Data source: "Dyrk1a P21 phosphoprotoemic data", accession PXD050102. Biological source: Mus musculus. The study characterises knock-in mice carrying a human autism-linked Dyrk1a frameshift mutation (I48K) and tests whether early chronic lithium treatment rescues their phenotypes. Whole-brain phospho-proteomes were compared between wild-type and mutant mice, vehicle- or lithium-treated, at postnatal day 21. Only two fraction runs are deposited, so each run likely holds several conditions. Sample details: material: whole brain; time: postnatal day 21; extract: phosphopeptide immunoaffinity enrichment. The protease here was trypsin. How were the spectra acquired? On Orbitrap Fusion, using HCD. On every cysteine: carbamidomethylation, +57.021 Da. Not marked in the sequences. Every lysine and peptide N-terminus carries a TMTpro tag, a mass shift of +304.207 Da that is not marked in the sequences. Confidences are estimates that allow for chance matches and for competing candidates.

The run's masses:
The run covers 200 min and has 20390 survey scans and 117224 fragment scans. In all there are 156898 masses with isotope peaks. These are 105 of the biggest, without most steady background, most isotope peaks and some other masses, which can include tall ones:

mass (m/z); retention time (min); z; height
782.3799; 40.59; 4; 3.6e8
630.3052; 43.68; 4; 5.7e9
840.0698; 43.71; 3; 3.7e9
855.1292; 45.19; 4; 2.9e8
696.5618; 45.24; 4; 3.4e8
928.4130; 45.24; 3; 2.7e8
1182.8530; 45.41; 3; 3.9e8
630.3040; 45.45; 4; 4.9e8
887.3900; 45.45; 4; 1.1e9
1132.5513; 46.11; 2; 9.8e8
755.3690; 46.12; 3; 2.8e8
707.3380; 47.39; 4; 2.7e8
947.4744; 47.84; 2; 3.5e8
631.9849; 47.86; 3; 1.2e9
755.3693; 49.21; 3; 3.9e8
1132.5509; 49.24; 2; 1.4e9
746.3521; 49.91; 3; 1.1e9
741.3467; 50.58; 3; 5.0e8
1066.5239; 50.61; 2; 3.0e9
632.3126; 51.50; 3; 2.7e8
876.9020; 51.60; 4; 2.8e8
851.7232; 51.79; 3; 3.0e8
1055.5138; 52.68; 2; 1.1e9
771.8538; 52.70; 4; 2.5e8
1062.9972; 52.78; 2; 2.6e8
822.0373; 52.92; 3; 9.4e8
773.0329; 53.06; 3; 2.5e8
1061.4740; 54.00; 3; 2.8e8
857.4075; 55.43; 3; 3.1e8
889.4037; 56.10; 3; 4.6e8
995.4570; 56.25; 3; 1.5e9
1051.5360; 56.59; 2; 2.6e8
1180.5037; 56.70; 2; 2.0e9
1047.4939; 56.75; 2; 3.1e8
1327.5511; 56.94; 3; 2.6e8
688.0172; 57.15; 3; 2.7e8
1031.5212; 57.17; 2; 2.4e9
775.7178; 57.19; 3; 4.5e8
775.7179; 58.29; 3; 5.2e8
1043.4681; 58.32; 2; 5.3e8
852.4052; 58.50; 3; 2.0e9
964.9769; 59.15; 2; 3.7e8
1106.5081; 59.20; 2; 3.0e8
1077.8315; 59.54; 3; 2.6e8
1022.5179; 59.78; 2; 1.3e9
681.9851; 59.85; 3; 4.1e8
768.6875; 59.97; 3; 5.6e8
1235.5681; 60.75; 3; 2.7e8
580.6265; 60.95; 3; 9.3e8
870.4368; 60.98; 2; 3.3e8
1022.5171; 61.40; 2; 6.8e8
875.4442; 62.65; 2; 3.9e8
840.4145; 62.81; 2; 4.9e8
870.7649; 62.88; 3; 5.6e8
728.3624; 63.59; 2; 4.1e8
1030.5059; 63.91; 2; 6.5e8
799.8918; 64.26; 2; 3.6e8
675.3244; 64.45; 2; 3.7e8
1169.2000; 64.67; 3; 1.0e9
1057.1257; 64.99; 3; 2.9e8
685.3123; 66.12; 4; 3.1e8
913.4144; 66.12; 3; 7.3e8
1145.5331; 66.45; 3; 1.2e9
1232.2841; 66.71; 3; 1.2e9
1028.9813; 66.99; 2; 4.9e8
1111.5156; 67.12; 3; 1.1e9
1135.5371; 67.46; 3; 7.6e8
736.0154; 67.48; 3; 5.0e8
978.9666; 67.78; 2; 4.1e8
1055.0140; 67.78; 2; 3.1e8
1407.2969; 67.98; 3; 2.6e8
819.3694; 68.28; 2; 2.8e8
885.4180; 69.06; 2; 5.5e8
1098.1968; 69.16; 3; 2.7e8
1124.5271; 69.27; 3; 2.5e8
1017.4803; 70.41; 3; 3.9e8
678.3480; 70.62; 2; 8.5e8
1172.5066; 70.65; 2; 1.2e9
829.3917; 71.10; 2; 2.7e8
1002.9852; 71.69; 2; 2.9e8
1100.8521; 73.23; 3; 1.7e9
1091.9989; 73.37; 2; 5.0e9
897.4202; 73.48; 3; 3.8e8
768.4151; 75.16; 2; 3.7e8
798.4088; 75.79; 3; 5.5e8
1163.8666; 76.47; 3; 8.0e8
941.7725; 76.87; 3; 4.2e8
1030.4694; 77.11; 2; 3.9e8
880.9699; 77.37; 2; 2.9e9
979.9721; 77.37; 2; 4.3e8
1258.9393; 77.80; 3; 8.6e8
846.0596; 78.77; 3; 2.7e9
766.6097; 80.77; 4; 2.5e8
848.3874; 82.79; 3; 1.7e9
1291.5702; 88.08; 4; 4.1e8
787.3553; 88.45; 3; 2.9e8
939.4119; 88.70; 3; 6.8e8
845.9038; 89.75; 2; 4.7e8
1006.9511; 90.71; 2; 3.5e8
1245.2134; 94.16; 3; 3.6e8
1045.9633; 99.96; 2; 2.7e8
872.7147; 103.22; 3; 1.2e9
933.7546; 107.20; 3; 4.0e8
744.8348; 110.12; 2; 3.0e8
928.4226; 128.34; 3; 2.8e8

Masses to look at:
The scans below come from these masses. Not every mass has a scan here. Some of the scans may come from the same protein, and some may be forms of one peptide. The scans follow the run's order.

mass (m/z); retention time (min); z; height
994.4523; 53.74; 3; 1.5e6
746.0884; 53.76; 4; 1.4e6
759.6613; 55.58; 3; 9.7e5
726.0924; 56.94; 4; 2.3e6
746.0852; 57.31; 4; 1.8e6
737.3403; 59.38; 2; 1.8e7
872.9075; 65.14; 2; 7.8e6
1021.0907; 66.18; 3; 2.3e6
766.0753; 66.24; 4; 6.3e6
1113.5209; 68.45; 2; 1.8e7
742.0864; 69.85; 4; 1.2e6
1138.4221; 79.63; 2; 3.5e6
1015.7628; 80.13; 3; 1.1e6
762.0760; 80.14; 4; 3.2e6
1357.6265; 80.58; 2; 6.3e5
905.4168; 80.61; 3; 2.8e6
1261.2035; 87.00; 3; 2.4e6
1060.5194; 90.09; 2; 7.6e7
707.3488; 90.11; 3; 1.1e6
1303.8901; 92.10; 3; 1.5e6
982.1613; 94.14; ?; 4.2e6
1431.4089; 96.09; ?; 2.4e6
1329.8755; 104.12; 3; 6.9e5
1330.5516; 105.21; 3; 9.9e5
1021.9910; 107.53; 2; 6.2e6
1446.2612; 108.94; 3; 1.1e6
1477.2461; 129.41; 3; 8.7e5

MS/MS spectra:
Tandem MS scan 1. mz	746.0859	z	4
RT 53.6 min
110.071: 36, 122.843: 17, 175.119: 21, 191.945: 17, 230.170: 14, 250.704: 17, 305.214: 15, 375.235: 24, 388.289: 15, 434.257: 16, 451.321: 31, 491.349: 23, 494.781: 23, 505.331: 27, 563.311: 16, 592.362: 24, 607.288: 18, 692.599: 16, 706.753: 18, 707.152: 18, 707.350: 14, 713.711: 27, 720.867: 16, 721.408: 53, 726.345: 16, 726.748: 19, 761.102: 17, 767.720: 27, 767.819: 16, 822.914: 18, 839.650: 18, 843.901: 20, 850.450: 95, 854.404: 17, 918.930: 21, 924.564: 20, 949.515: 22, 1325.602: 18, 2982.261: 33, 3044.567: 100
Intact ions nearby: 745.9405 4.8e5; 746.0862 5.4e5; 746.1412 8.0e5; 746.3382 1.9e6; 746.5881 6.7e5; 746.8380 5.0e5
Candidate sequences: {"SLSEEVES[Phospho]S[Phospho]EGEEHPGM[Oxidation]HVK": "fairly high, 90%"}
Source protein: A kinase anchor protein 11 (Akap11, E9Q777)
Assigned peaks: [(850.450, "b5"), (721.408, "b4"), (110.071, "Imm-H"), (451.321, "y1"), (505.331, "b2"), (592.362, "b3"), (494.781, "y6²⁺"), (949.515, "b6"), (924.564, "y6-CH4SO"), (563.311, "y7²⁺"), (720.867, "y10²⁺"), (305.214, "cleaved tag")]

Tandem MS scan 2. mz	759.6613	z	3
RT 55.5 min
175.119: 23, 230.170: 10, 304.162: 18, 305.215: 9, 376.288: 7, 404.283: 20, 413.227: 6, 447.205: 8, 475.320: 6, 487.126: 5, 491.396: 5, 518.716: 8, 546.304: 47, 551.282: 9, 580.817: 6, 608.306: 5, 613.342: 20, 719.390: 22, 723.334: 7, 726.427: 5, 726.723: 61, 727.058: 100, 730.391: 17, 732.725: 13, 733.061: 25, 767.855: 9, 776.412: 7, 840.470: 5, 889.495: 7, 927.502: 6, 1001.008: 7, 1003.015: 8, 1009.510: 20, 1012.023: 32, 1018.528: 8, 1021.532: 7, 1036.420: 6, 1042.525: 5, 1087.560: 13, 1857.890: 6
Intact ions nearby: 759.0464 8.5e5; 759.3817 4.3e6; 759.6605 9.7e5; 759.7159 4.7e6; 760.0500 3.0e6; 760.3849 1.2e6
Candidate sequences: {"MDGDS[Phospho]EDTDSNISLHTR": "high, 98%"}
Source protein: Cysteine-rich protein 2-binding protein (Kat14, Q8CID0)
Assigned peaks: [(175.119, "y1"), (613.342, "y5"), (551.282, "b2"), (305.215, "cleaved tag"), (723.334, "b4"), (927.502, "y8"), (1036.420, "b7-H3PO4"), (413.227, "y3"), (608.306, "b3"), (726.427, "y6"), (840.470, "y7"), (1042.525, "y9")]

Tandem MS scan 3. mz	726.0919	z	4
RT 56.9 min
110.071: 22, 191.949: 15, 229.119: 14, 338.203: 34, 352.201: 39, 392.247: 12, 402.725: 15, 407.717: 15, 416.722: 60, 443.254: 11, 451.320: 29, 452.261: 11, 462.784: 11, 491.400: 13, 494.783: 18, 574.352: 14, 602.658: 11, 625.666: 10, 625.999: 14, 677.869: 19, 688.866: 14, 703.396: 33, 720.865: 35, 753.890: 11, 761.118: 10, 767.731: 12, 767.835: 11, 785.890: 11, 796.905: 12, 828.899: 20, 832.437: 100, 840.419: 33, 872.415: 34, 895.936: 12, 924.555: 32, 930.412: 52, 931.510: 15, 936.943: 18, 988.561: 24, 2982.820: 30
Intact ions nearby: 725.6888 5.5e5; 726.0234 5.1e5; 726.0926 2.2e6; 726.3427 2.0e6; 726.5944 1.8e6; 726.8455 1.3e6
Against scan 1, this peptide measures about 79.98 Da lighter. Recurring here: that scan's y1, y6²⁺ and y10²⁺.
Candidate sequences: {"SLS[Phospho]EEVESSEGEEHPGM[Oxidation]HVK": "high, 98%"}
Source protein: A kinase anchor protein 11 (Akap11, E9Q777)
Assigned peaks: [(832.437, "b5-H3PO4"), (930.412, "b5"), (720.865, "y10²⁺"), (872.415, "y13²⁺"), (840.419, "y13-CH4SO²⁺"), (703.396, "b4-H3PO4"), (924.555, "y6-CH4SO"), (451.320, "y1"), (988.561, "y6"), (110.071, "Imm-H"), (828.899, "y12²⁺"), (494.783, "y6²⁺"), (936.943, "y14²⁺"), (931.510, "b6-H3PO4"), (688.866, "y10-CH4SO²⁺"), (229.119, "EV internal"), (574.352, "b3-H3PO4"), (392.247, "b1"), (796.905, "y12-CH4SO²⁺"), (462.784, "y6-CH4SO²⁺")]

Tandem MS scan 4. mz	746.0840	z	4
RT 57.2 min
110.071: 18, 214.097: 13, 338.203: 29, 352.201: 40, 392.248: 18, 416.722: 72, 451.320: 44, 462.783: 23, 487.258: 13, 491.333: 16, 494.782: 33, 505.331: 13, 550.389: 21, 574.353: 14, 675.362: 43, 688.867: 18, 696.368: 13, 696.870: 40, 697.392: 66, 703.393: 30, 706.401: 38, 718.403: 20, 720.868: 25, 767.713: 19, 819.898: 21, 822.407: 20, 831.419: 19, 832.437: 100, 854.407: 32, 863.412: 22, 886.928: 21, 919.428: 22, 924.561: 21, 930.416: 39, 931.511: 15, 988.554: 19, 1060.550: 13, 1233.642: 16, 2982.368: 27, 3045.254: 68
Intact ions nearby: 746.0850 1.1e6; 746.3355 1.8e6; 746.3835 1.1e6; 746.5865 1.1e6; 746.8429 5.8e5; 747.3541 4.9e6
Same precursor as scan 1, but 4 min later. A modification may sit on another residue here, which would move the fragments between the two sites. Recurring here: that scan's b2, y1, y6²⁺ and y10²⁺.
Candidate sequences: {"SLS[Phospho]EEVESS[Phospho]EGEEHPGM[Oxidation]HVK": "fairly high, 90%", "SLS[Phospho]EEVES[Phospho]SEGEEHPGM[Oxidation]HVK": "very low, 10%"}
Same sequence; the site is what is uncertain.
Source protein: A kinase anchor protein 11 (Akap11, E9Q777)
Assigned peaks under the best match: [(832.437, "b5-H3PO4"), (451.320, "y1"), (930.416, "b5"), (494.782, "y6²⁺"), (703.393, "b4-H3PO4"), (720.868, "y10²⁺"), (462.783, "y6-CH4SO²⁺"), (863.412, "y13-H3PO4²⁺"), (819.898, "y12-H3PO4²⁺"), (550.389, "y2"), (924.561, "y6-CH4SO"), (988.554, "y6"), (110.071, "Imm-H"), (688.867, "y10-CH4SO²⁺"), (392.248, "b1"), (931.511, "b6-H3PO4"), (574.353, "b3-H3PO4"), (505.331, "b2"), (1060.550, "b7-H3PO4")]

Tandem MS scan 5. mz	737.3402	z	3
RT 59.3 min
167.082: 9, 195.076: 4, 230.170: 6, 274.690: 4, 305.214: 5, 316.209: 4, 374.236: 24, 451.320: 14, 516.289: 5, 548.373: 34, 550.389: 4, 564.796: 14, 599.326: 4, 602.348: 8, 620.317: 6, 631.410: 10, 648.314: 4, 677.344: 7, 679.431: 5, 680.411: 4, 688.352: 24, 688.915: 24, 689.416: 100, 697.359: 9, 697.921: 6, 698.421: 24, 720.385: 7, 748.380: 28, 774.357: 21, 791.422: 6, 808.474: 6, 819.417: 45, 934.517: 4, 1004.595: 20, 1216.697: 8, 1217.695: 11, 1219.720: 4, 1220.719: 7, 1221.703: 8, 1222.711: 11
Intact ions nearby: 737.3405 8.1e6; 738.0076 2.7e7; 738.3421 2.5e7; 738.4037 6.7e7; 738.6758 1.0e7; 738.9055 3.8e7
Candidate sequences: {"S[Phospho]VEGAS[Phospho]SDNGYEVK": "very low, 35%", "S[Phospho]VEGASS[Phospho]DNGYEVK": "very low, 35%", "S[Phospho]VEGASSDNGY[Phospho]EVK": "very low, 15%"}
Same sequence; the site is what is uncertain.
Source protein: Protein PHTF1 (Phtf1, Q9QZ09)
Assigned peaks under the best match: [(564.796, "y7²⁺"), (451.320, "y1"), (602.348, "b3-H3PO4"), (305.214, "cleaved tag"), (679.431, "y3"), (550.389, "y2")]

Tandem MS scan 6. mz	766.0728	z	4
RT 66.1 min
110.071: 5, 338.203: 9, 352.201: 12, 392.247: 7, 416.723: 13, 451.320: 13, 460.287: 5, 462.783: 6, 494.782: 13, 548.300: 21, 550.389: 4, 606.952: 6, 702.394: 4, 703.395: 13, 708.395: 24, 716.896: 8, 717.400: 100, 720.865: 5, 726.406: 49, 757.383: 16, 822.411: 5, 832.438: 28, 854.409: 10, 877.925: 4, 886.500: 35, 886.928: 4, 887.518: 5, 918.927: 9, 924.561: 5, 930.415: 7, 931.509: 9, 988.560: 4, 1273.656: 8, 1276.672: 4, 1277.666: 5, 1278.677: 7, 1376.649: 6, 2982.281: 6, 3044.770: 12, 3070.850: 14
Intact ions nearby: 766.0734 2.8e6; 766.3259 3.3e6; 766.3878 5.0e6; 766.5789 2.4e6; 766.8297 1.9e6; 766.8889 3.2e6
Against scan 1, the neutral mass is about 79.95 Da heavier. Recurring here: scan 1's y1, y6²⁺ and y10²⁺. Shifted by that mass: that scan's b5 to 930.415.
Candidate sequences: {"SLS[Phospho]EEVES[Phospho]S[Phospho]EGEEHPGM[Oxidation]HVK": "fairly high, 85%"}
Source protein: A kinase anchor protein 11 (Akap11, E9Q777)
Assigned peaks: [(832.438, "b5-H3PO4"), (494.782, "y6²⁺"), (451.320, "y1"), (703.395, "b4-H3PO4"), (931.509, "b6-H3PO4"), (392.247, "b1"), (930.415, "b5"), (462.783, "y6-CH4SO²⁺"), (720.865, "y10²⁺"), (924.561, "y6-CH4SO"), (110.071, "Imm-H"), (550.389, "y2"), (988.560, "y6")]

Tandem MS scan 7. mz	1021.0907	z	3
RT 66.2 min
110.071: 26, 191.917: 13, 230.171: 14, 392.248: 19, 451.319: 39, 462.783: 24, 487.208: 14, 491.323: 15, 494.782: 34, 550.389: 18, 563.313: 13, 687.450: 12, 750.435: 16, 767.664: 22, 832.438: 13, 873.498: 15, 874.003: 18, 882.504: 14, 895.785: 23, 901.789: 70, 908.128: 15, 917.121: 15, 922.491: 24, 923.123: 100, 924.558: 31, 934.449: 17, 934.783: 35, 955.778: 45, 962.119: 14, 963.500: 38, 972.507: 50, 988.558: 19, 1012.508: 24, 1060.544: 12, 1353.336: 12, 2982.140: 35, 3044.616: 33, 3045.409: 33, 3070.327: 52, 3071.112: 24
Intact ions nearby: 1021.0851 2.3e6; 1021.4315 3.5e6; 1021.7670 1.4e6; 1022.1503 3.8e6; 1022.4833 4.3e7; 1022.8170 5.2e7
The same neutral mass as scan 6, in a different charge state and at about the same time. The peaks in common include scan 6's b1, y1, y2, y6 and y6²⁺.
Candidate sequences: {"SLS[Phospho]EEVES[Phospho]S[Phospho]EGEEHPGM[Oxidation]HVK": "medium, 75%"}
Source protein: A kinase anchor protein 11 (Akap11, E9Q777), if the peptide is right
Assigned peaks: [(451.319, "y1"), (494.782, "y6²⁺"), (924.558, "y6-CH4SO"), (110.071, "Imm-H"), (462.783, "y6-CH4SO²⁺"), (988.558, "y6"), (392.248, "b1"), (550.389, "y2"), (563.313, "y7²⁺"), (832.438, "b5-H3PO4"), (1060.544, "b7-H3PO4"), (687.450, "y3")]

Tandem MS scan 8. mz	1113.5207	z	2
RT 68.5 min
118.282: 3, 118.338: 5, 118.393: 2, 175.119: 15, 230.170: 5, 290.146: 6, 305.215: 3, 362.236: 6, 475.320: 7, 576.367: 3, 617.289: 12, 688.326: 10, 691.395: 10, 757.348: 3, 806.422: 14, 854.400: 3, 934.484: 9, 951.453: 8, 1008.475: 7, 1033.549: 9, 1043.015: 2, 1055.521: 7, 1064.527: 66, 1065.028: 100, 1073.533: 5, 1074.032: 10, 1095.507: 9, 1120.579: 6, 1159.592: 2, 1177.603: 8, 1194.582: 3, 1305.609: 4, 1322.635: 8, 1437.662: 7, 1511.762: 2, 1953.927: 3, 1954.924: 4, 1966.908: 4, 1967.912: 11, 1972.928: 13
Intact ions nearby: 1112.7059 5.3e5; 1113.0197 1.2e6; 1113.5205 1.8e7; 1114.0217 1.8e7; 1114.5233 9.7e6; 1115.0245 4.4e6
Candidate sequences: {"GLTDDQVSGPPS[Phospho]APTEDR": "high, 99%"}
Source protein: TFG protein (Tfg, Q9Z1A1)
Assigned peaks: [(1065.028, "precursor-H3PO4²⁺ isotope"), (1064.527, "precursor-H3PO4²⁺"), (175.119, "y1"), (806.422, "b5"), (617.289, "y5"), (688.326, "y6"), (691.395, "b4"), (934.484, "b6"), (1033.549, "b7"), (1095.507, "y11-H3PO4"), (1322.635, "y13-H3PO4"), (951.453, "y9-H3PO4"), (1177.603, "b9"), (1008.475, "y10-H3PO4"), (1437.662, "y14-H3PO4"), (475.320, "b2"), (290.146, "y2"), (362.236, "b1"), (1120.579, "b8"), (1954.924, "b17-H3PO4 isotope"), (1194.582, "y12-H3PO4"), (854.400, "y8-H3PO4"), (576.367, "b3"), (305.215, "cleaved tag"), (1953.927, "b17-H3PO4"), (757.348, "y7-H3PO4"), (1159.592, "b9-H2O"), (1511.762, "b13-H3PO4")]

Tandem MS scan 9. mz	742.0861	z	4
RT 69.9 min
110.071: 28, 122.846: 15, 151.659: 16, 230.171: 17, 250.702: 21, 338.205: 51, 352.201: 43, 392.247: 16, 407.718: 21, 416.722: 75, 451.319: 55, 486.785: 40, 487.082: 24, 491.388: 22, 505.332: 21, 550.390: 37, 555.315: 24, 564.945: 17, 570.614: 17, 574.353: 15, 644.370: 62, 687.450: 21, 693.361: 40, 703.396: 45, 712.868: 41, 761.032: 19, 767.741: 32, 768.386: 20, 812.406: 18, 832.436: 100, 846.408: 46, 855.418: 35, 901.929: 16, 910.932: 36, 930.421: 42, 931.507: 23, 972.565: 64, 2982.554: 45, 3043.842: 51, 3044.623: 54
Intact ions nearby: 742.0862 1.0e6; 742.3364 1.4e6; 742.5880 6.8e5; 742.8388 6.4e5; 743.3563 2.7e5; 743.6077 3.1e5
Against scan 4, this peptide measures about 15.99 Da lighter. The peaks in common include that scan's b1, b2, b5, y1 and y2. Moved by the same mass, divided by the ion's charge: scan 4's y6 to 972.565, y6²⁺ to 486.785, y10²⁺ to 712.868.
Candidate sequences: {"SLS[Phospho]EEVES[Phospho]SEGEEHPGMHVK": "low, 60%", "SLS[Phospho]EEVESS[Phospho]EGEEHPGMHVK": "low, 40%"}
Same sequence; the site is what is uncertain.
Source protein: A kinase anchor protein 11 (Akap11, E9Q777)
Assigned peaks under the best match: [(832.436, "b5-H3PO4"), (972.565, "y6"), (451.319, "y1"), (703.396, "b4-H3PO4"), (930.421, "b5"), (712.868, "y10²⁺"), (486.785, "y6²⁺"), (550.390, "y2"), (855.418, "y13-H3PO4²⁺"), (110.071, "Imm-H"), (555.315, "y7²⁺"), (931.507, "b6-H3PO4"), (505.332, "b2"), (687.450, "y3"), (768.386, "y11-H2O²⁺"), (392.247, "b1"), (574.353, "b3-H3PO4")]

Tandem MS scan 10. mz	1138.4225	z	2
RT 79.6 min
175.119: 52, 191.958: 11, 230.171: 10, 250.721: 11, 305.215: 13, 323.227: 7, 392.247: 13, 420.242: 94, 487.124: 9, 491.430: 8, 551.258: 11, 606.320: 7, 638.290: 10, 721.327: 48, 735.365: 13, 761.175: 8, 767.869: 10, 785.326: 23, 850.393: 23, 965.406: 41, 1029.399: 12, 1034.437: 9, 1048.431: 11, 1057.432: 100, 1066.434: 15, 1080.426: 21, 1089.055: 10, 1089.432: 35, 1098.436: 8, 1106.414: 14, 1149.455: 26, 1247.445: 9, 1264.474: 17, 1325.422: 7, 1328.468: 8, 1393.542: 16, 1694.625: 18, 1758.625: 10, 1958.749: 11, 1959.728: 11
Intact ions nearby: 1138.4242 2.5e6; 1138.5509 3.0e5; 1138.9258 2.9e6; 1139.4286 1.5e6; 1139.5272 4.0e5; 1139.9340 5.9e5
Candidate sequences: {"DWEDDS[Phospho]DEDM[Oxidation]SNFDR": "high, 99%"}
Source protein: Prostaglandin E synthase 3 (Ptges3, Q9R0Q7)
Assigned peaks: [(420.242, "b1"), (175.119, "y1"), (721.327, "y6-CH4SO"), (1089.432, "precursor-H3PO4²⁺"), (850.393, "b4"), (785.326, "y6"), (1080.426, "y9-CH4SO"), (1393.542, "b9-H3PO4"), (1106.414, "precursor-CH4SO²⁺"), (392.247, "a1"), (735.365, "b3"), (305.215, "cleaved tag"), (1029.399, "y8"), (551.258, "y4"), (638.290, "y5"), (1758.625, "y14-H3PO4"), (1034.437, "b6-H3PO4"), (1247.445, "b7"), (1328.468, "y11-H3PO4"), (606.320, "b2")]

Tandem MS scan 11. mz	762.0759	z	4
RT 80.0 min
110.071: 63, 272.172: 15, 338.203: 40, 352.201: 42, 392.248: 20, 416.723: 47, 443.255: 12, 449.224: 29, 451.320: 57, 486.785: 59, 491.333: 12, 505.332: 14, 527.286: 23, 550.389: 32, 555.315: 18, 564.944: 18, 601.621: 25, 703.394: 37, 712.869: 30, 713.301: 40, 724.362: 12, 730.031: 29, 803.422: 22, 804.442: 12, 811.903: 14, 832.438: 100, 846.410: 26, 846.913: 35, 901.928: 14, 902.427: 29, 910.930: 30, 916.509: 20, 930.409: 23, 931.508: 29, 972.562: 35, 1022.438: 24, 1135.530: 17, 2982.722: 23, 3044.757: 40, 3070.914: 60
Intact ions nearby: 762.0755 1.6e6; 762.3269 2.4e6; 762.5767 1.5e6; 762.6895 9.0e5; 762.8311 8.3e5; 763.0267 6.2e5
Against scan 6, this peptide measures about 15.99 Da lighter. The peaks in common include that scan's b1, b5, y1 and y2. Shifted by that mass, divided by the ion's charge: that scan's y6 to 972.562, y6²⁺ to 486.785, y10²⁺ to 712.869.
Candidate sequences: {"SLS[Phospho]EEVES[Phospho]S[Phospho]EGEEHPGMHVK": "high, 98%"}
Source protein: A kinase anchor protein 11 (Akap11, E9Q777)
Assigned peaks: [(832.438, "b5-H3PO4"), (110.071, "Imm-H"), (486.785, "y6²⁺"), (451.320, "y1"), (703.394, "b4-H3PO4"), (972.562, "y6"), (550.389, "y2"), (712.869, "y10²⁺"), (931.508, "b6-H3PO4"), (930.409, "b5"), (392.248, "b1"), (555.315, "y7²⁺"), (505.332, "b2"), (811.903, "y12-H3PO4²⁺")]

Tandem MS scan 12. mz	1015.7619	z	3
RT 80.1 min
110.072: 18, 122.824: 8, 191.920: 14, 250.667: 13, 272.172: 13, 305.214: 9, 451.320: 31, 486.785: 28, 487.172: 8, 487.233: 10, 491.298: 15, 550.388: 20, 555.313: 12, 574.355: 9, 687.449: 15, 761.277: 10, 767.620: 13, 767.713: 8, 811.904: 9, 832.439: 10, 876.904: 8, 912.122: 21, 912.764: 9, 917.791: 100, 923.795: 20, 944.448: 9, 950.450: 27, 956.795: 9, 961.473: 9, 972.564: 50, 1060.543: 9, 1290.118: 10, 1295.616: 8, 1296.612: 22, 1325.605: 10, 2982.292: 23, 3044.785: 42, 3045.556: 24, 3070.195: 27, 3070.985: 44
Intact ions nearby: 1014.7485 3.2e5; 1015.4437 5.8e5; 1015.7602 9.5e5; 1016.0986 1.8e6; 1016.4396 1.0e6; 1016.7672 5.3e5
Candidate sequences: {"SLS[Phospho]EEVES[Phospho]S[Phospho]EGEEHPGMHVK": "low, 50%", "S[Phospho]LSEEVES[Phospho]S[Phospho]EGEEHPGMHVK": "low, 40%"}
Same sequence; the site is what is uncertain.
Source protein: A kinase anchor protein 11 (Akap11, E9Q777)
Assigned peaks under the best match: [(972.564, "y6"), (451.320, "y1"), (486.785, "y6²⁺"), (550.388, "y2"), (110.072, "Imm-H"), (687.449, "y3"), (555.313, "y7²⁺"), (832.439, "b5-H3PO4"), (1060.543, "b7-H3PO4"), (574.355, "b3-H3PO4"), (811.904, "y12-H3PO4²⁺"), (305.214, "cleaved tag")]

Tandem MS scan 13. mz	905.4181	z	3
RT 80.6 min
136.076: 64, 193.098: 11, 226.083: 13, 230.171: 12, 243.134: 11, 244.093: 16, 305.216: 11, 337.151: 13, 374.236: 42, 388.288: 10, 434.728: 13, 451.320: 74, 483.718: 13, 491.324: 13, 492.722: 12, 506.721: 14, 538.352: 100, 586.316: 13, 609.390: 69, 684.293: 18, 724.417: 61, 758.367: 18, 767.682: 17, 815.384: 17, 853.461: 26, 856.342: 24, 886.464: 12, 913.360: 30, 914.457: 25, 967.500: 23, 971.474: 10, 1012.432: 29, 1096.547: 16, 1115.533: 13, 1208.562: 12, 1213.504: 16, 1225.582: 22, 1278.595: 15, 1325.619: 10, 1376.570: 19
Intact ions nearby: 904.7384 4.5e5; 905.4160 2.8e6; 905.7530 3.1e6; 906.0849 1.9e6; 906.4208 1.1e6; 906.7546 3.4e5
Candidate sequences: {"S[Phospho]PDGDGVGSGYIEENEDASK": "high, 99%"}
Source protein: F-box only protein 9 (Fbxo9, Q8BK06)
Assigned peaks: [(538.352, "y2"), (451.320, "y1"), (609.390, "y3"), (136.076, "Imm-Y"), (724.417, "y4"), (913.360, "b6"), (1012.432, "b7"), (853.461, "y5"), (914.457, "b7-H3PO4"), (856.342, "b5"), (967.500, "y6"), (1225.582, "y8"), (1376.570, "b11"), (758.367, "b5-H3PO4"), (684.293, "b3"), (815.384, "b6-H3PO4"), (1213.504, "b10"), (1096.547, "y7"), (244.093, "EN internal"), (1278.595, "b11-H3PO4"), (1115.533, "b10-H3PO4"), (226.083, "EN-H2O internal"), (586.316, "b3-H3PO4"), (1208.562, "y8-NH3"), (243.134, "IE internal"), (305.216, "cleaved tag"), (971.474, "b8-H3PO4")]

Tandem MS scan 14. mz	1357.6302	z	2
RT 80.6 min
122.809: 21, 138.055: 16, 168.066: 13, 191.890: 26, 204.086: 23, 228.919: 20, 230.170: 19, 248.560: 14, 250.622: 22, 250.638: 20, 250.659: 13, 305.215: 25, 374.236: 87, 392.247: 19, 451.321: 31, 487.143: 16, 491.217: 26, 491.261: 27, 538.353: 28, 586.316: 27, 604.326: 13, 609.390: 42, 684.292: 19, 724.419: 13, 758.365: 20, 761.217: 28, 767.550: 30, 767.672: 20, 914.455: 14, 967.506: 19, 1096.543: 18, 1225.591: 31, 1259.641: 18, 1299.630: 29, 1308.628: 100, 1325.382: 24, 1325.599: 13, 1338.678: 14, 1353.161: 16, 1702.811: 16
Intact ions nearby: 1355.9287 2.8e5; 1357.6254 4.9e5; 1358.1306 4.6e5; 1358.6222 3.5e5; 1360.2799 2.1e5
Same neutral mass as scan 13, at another charge and at about the same time. Shared peaks include that scan's b3, y1, y2, y3, y4, y6, y7 and y8.
Candidate sequences: {"S[Phospho]PDGDGVGSGYIEENEDASK": "high, 99%"}
Source protein: F-box only protein 9 (Fbxo9, Q8BK06)
Assigned peaks: [(1308.628, "precursor-H3PO4²⁺"), (609.390, "y3"), (451.321, "y1"), (1225.591, "y8"), (538.353, "y2"), (586.316, "b3-H3PO4"), (305.215, "cleaved tag"), (758.365, "b5-H3PO4"), (684.292, "b3"), (967.506, "y6"), (1096.543, "y7"), (1702.811, "y13"), (914.455, "b7-H3PO4"), (1338.678, "y9"), (724.419, "y4")]

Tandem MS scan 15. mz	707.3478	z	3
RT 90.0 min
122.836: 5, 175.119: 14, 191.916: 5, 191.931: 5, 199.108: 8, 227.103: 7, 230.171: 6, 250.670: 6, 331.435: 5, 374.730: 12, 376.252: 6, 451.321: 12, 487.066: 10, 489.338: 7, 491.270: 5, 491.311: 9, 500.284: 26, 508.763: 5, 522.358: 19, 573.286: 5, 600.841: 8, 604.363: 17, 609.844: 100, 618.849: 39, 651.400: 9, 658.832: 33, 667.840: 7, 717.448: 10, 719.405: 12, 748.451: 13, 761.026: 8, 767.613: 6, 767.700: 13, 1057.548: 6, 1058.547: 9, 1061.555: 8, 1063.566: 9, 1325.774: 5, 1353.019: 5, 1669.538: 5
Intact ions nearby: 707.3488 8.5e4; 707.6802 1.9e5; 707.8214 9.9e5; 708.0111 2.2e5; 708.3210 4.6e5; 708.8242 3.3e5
Candidate sequences: {"ALDIDS[Phospho]DEEPEAK": "high, 99%"}
Source protein: Rho guanine nucleotide exchange factor 26 (Arhgef26, D3YYY8)
Assigned peaks: [(522.358, "y2"), (604.363, "b3"), (748.451, "y4"), (374.730, "y4²⁺"), (451.321, "y1"), (717.448, "b4"), (651.400, "y3"), (489.338, "b2"), (376.252, "b1")]

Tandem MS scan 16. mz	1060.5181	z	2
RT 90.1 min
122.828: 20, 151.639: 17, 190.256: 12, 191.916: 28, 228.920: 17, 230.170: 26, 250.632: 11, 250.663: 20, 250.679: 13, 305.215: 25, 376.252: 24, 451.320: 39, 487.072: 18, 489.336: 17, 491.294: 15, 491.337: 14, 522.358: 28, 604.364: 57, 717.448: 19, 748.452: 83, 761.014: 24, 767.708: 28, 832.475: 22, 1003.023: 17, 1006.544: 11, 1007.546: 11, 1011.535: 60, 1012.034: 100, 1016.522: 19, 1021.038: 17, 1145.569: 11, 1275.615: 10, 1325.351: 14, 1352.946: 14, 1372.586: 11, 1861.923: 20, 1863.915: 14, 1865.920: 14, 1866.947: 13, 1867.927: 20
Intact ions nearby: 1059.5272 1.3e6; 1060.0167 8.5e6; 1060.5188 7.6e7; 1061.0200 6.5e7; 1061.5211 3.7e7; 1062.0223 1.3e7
The same neutral mass as scan 15, at another charge and at about the same time. Recurring here: scan 15's b1, b2, b3, b4, y1, y2 and y4.
Candidate sequences: {"ALDIDS[Phospho]DEEPEAK": "high, 99%"}
Source protein: Rho guanine nucleotide exchange factor 26 (Arhgef26, D3YYY8)
Assigned peaks: [(1012.034, "precursor-H3PO4²⁺ isotope"), (748.452, "y4"), (1011.535, "precursor-H3PO4²⁺"), (604.364, "b3"), (451.320, "y1"), (522.358, "y2"), (305.215, "cleaved tag"), (376.252, "b1"), (832.475, "b5"), (1016.522, "b7-H3PO4"), (717.448, "b4"), (489.336, "b2"), (1007.546, "y6 isotope"), (1145.569, "b8-H3PO4"), (1006.544, "y6"), (1372.586, "b9")]

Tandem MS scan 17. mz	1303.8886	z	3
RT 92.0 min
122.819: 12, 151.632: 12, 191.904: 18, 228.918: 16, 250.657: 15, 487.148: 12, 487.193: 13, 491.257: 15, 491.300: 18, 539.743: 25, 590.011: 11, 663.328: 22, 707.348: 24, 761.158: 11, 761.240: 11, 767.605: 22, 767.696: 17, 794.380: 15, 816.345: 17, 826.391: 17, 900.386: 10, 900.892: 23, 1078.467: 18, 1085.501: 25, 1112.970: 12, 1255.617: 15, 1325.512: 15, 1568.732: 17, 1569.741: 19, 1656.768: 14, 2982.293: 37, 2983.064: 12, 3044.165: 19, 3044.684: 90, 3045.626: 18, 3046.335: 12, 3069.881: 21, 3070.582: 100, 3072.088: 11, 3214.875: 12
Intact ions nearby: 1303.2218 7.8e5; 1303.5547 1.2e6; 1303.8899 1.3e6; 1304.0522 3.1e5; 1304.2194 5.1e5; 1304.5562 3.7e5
Candidate sequences: {"NEDYHDYSSTDVS[Phospho]PEESPSEGLGSFSPGSYQR via the M+2 peak": "medium, 75%", "NEDYHDYSSTDVSPEES[Phospho]PSEGLGSFSPGSYQR via the M+2 peak": "very low, 5%"}
Same sequence; the site is what is uncertain.
Source protein: Proton-coupled amino acid transporter 1 (Slc36a1, Q8K4D3)
Assigned peaks under the best match: [(539.743, "b6²⁺"), (1085.501, "y10"), (707.348, "y6"), (900.892, "b13-H3PO4²⁺ isotope"), (663.328, "b3"), (1569.741, "y15 isotope"), (1078.467, "b6"), (826.391, "b4"), (816.345, "b11²⁺"), (1568.732, "y15"), (794.380, "y7"), (1255.617, "y12"), (900.386, "b13-H3PO4²⁺")]

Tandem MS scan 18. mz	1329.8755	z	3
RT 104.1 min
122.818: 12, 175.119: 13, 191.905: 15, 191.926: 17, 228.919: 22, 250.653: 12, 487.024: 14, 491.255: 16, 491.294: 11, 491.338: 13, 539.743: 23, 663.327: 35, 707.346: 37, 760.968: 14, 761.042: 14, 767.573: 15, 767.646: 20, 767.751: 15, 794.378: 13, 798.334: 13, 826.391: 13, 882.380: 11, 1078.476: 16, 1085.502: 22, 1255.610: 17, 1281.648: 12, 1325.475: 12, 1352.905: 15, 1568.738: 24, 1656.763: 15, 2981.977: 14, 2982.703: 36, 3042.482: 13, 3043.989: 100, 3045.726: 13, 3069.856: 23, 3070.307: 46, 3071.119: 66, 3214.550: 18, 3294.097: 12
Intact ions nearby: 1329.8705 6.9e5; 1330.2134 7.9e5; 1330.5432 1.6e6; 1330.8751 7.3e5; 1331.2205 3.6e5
Candidate sequences: {"NEDYHDYSSTDVS[Phospho]PEES[Phospho]PSEGLGSFSPGSYQR": "very low, 30%", "NEDYHDYS[Phospho]STDVSPEES[Phospho]PSEGLGSFSPGSYQR": "very low, 15%", "NEDYHDYSS[Phospho]TDVSPEES[Phospho]PSEGLGSFSPGSYQR": "very low, 10%", "NEDYHDYSST[Phospho]DVSPEES[Phospho]PSEGLGSFSPGSYQR": "very low, 10%"}
Same sequence; the site is what is uncertain.
Source protein: Proton-coupled amino acid transporter 1 (Slc36a1, Q8K4D3), if the peptide is right
Assigned peaks under the best match: [(707.346, "y6"), (663.327, "b3"), (1568.738, "y15"), (539.743, "b6²⁺"), (1085.502, "y10"), (1255.610, "y12"), (1078.476, "b6"), (175.119, "y1"), (794.378, "y7"), (826.391, "b4")]

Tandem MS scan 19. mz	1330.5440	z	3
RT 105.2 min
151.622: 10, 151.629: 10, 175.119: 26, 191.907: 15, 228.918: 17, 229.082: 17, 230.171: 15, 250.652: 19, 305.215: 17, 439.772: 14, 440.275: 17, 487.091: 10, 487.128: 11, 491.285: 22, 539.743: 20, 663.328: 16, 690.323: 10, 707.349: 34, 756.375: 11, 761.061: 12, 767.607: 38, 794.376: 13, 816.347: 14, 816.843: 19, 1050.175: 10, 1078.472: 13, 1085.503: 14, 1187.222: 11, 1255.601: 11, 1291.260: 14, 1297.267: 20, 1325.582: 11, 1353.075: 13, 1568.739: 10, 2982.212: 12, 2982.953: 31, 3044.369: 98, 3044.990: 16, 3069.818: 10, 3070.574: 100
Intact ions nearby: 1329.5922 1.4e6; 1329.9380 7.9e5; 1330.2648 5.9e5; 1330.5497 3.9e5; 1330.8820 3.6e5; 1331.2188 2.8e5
Candidate sequences: {"NEDYHDYSSTDVS[Phospho]PEES[Phospho]PSEGLGSFSPGSYQR via the M+2 peak": "medium, 75%"}
Source protein: Proton-coupled amino acid transporter 1 (Slc36a1, Q8K4D3), if the peptide is right
Assigned peaks: [(707.349, "y6"), (175.119, "y1"), (539.743, "b6²⁺"), (816.843, "b11²⁺ isotope"), (305.215, "cleaved tag"), (663.328, "b3"), (816.347, "b11²⁺"), (1085.503, "y10"), (1078.472, "b6"), (794.376, "y7"), (1255.601, "y12"), (1568.739, "y15"), (690.323, "y6-NH3")]

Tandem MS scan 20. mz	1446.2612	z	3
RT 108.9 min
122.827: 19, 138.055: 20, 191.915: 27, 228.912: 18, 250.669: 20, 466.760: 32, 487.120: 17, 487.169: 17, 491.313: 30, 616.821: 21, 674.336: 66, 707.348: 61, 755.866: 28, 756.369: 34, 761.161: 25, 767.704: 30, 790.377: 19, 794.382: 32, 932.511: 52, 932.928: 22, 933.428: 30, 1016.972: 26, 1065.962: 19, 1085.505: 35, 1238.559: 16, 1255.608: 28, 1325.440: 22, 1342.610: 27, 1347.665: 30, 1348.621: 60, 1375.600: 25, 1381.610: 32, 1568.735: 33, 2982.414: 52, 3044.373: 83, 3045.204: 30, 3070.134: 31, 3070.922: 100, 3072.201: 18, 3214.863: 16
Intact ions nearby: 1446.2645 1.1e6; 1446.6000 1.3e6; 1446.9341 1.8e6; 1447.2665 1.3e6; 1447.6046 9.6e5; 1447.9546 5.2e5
Candidate sequences: {"LRNEDYHDYS[Phospho]S[Phospho]TDVSPEES[Phospho]PSEGLGSFSPGSYQR": "very low, 30%", "LRNEDYHDYS[Phospho]ST[Phospho]DVSPEES[Phospho]PSEGLGSFSPGSYQR": "very low, 25%", "LRNEDYHDYS[Phospho]S[Phospho]TDVS[Phospho]PEESPSEGLGSFSPGSYQR": "very low, 15%", "LRNEDYHDYS[Phospho]ST[Phospho]DVS[Phospho]PEESPSEGLGSFSPGSYQR": "very low, 10%"}
Same sequence; the site is what is uncertain.
Source protein: Proton-coupled amino acid transporter 1 (Slc36a1, Q8K4D3), if the peptide is right
Assigned peaks under the best match: [(674.336, "b8²⁺"), (707.348, "y6"), (932.511, "b5"), (1085.505, "y10"), (756.369, "b9²⁺ isotope"), (1568.735, "y15"), (466.760, "b5²⁺"), (794.382, "y7"), (1347.665, "b8"), (755.866, "b9²⁺"), (1255.608, "y12"), (616.821, "b7²⁺"), (790.377, "b10-H3PO4²⁺")]

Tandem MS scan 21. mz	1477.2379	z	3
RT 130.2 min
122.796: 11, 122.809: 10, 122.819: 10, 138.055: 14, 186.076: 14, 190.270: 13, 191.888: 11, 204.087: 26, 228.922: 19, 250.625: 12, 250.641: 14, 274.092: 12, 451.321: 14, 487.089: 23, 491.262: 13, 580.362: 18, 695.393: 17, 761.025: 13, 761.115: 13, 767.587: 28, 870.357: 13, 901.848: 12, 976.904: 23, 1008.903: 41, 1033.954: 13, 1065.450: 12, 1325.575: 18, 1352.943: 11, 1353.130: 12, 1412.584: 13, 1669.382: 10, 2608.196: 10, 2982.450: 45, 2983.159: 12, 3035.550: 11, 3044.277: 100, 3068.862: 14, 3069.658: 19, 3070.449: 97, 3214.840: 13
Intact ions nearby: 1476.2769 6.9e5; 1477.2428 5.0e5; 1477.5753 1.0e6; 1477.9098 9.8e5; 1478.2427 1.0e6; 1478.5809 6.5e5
Candidate sequences: {"FSEMM[Oxidation]DHMGGDEDVDLPEVDGADDDS[Phospho]QDS[Phospho]DDEK": "very low, 30%", "FSEM[Oxidation]MDHMGGDEDVDLPEVDGADDDS[Phospho]QDS[Phospho]DDEK": "very low, 20%", "FSEMMDHM[Oxidation]GGDEDVDLPEVDGADDDS[Phospho]QDS[Phospho]DDEK": "very low, 10%"}
Same sequence; the site is what is uncertain.
Source protein: Prostaglandin E synthase 3 (Ptges3, Q9R0Q7), if the peptide is right
Assigned peaks under the best match: [(1008.903, "b15²⁺"), (580.362, "y2"), (695.393, "y3"), (451.321, "y1"), (1065.450, "b16²⁺"), (901.848, "b13²⁺")]

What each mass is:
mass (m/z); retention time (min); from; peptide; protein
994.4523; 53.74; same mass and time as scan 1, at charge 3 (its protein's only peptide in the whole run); SLSEEVES[Phospho]S[Phospho]EGEEHPGM[Oxidation]HVK; Akap11 (rests on one peptide)
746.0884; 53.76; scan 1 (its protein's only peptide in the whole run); SLSEEVES[Phospho]S[Phospho]EGEEHPGM[Oxidation]HVK; Akap11 (rests on one peptide)
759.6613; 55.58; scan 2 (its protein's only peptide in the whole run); MDGDS[Phospho]EDTDSNISLHTR; Kat14 (rests on one peptide)
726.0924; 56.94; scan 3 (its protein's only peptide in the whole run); SLS[Phospho]EEVESSEGEEHPGM[Oxidation]HVK; Akap11 (rests on one peptide)
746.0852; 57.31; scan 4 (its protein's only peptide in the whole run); SLS[Phospho]EEVESS[Phospho]EGEEHPGM[Oxidation]HVK (site uncertain); Akap11 (rests on one peptide)
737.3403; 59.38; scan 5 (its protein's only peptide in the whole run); S[Phospho]VEGAS[Phospho]SDNGYEVK (site uncertain); Phtf1 (rests on one peptide)
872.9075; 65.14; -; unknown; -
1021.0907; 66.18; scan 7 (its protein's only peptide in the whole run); SLS[Phospho]EEVES[Phospho]S[Phospho]EGEEHPGM[Oxidation]HVK (uncertain); Akap11, if the peptide is right (rests on one peptide)
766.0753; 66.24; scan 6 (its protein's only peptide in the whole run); SLS[Phospho]EEVES[Phospho]S[Phospho]EGEEHPGM[Oxidation]HVK; Akap11 (rests on one peptide)
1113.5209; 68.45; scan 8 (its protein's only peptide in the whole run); GLTDDQVSGPPS[Phospho]APTEDR; Tfg (rests on one peptide)
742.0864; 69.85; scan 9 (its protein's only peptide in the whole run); SLS[Phospho]EEVES[Phospho]SEGEEHPGMHVK (site uncertain); Akap11 (rests on one peptide)
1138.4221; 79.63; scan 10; DWEDDS[Phospho]DEDM[Oxidation]SNFDR; Ptges3
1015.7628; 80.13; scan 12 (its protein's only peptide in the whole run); SLS[Phospho]EEVES[Phospho]S[Phospho]EGEEHPGMHVK (site uncertain); Akap11 (rests on one peptide)
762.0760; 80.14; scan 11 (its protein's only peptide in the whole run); SLS[Phospho]EEVES[Phospho]S[Phospho]EGEEHPGMHVK; Akap11 (rests on one peptide)
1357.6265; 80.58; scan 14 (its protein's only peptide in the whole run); S[Phospho]PDGDGVGSGYIEENEDASK; Fbxo9 (rests on one peptide)
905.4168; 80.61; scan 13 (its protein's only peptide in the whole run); S[Phospho]PDGDGVGSGYIEENEDASK; Fbxo9 (rests on one peptide)
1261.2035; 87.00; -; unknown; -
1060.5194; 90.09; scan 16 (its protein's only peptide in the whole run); ALDIDS[Phospho]DEEPEAK; Arhgef26 (rests on one peptide)
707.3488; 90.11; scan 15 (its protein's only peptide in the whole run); ALDIDS[Phospho]DEEPEAK; Arhgef26 (rests on one peptide)
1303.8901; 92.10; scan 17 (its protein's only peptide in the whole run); NEDYHDYSSTDVS[Phospho]PEESPSEGLGSFSPGSYQR via the M+2 peak (site uncertain); Slc36a1 (rests on one peptide)
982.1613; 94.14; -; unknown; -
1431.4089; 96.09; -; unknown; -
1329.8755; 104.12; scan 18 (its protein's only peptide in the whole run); NEDYHDYSSTDVS[Phospho]PEES[Phospho]PSEGLGSFSPGSYQR (only a guess); Slc36a1, if the peptide is right (rests on one peptide)
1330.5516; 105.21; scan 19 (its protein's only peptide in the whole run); NEDYHDYSSTDVS[Phospho]PEES[Phospho]PSEGLGSFSPGSYQR via the M+2 peak (uncertain); Slc36a1, if the peptide is right (rests on one peptide)
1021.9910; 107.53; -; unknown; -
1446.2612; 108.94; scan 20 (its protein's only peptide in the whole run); LRNEDYHDYS[Phospho]S[Phospho]TDVSPEES[Phospho]PSEGLGSFSPGSYQR (only a guess); Slc36a1, if the peptide is right (rests on one peptide)
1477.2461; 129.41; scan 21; FSEMM[Oxidation]DHMGGDEDVDLPEVDGADDDS[Phospho]QDS[Phospho]DDEK (only a guess); Ptges3, if the peptide is right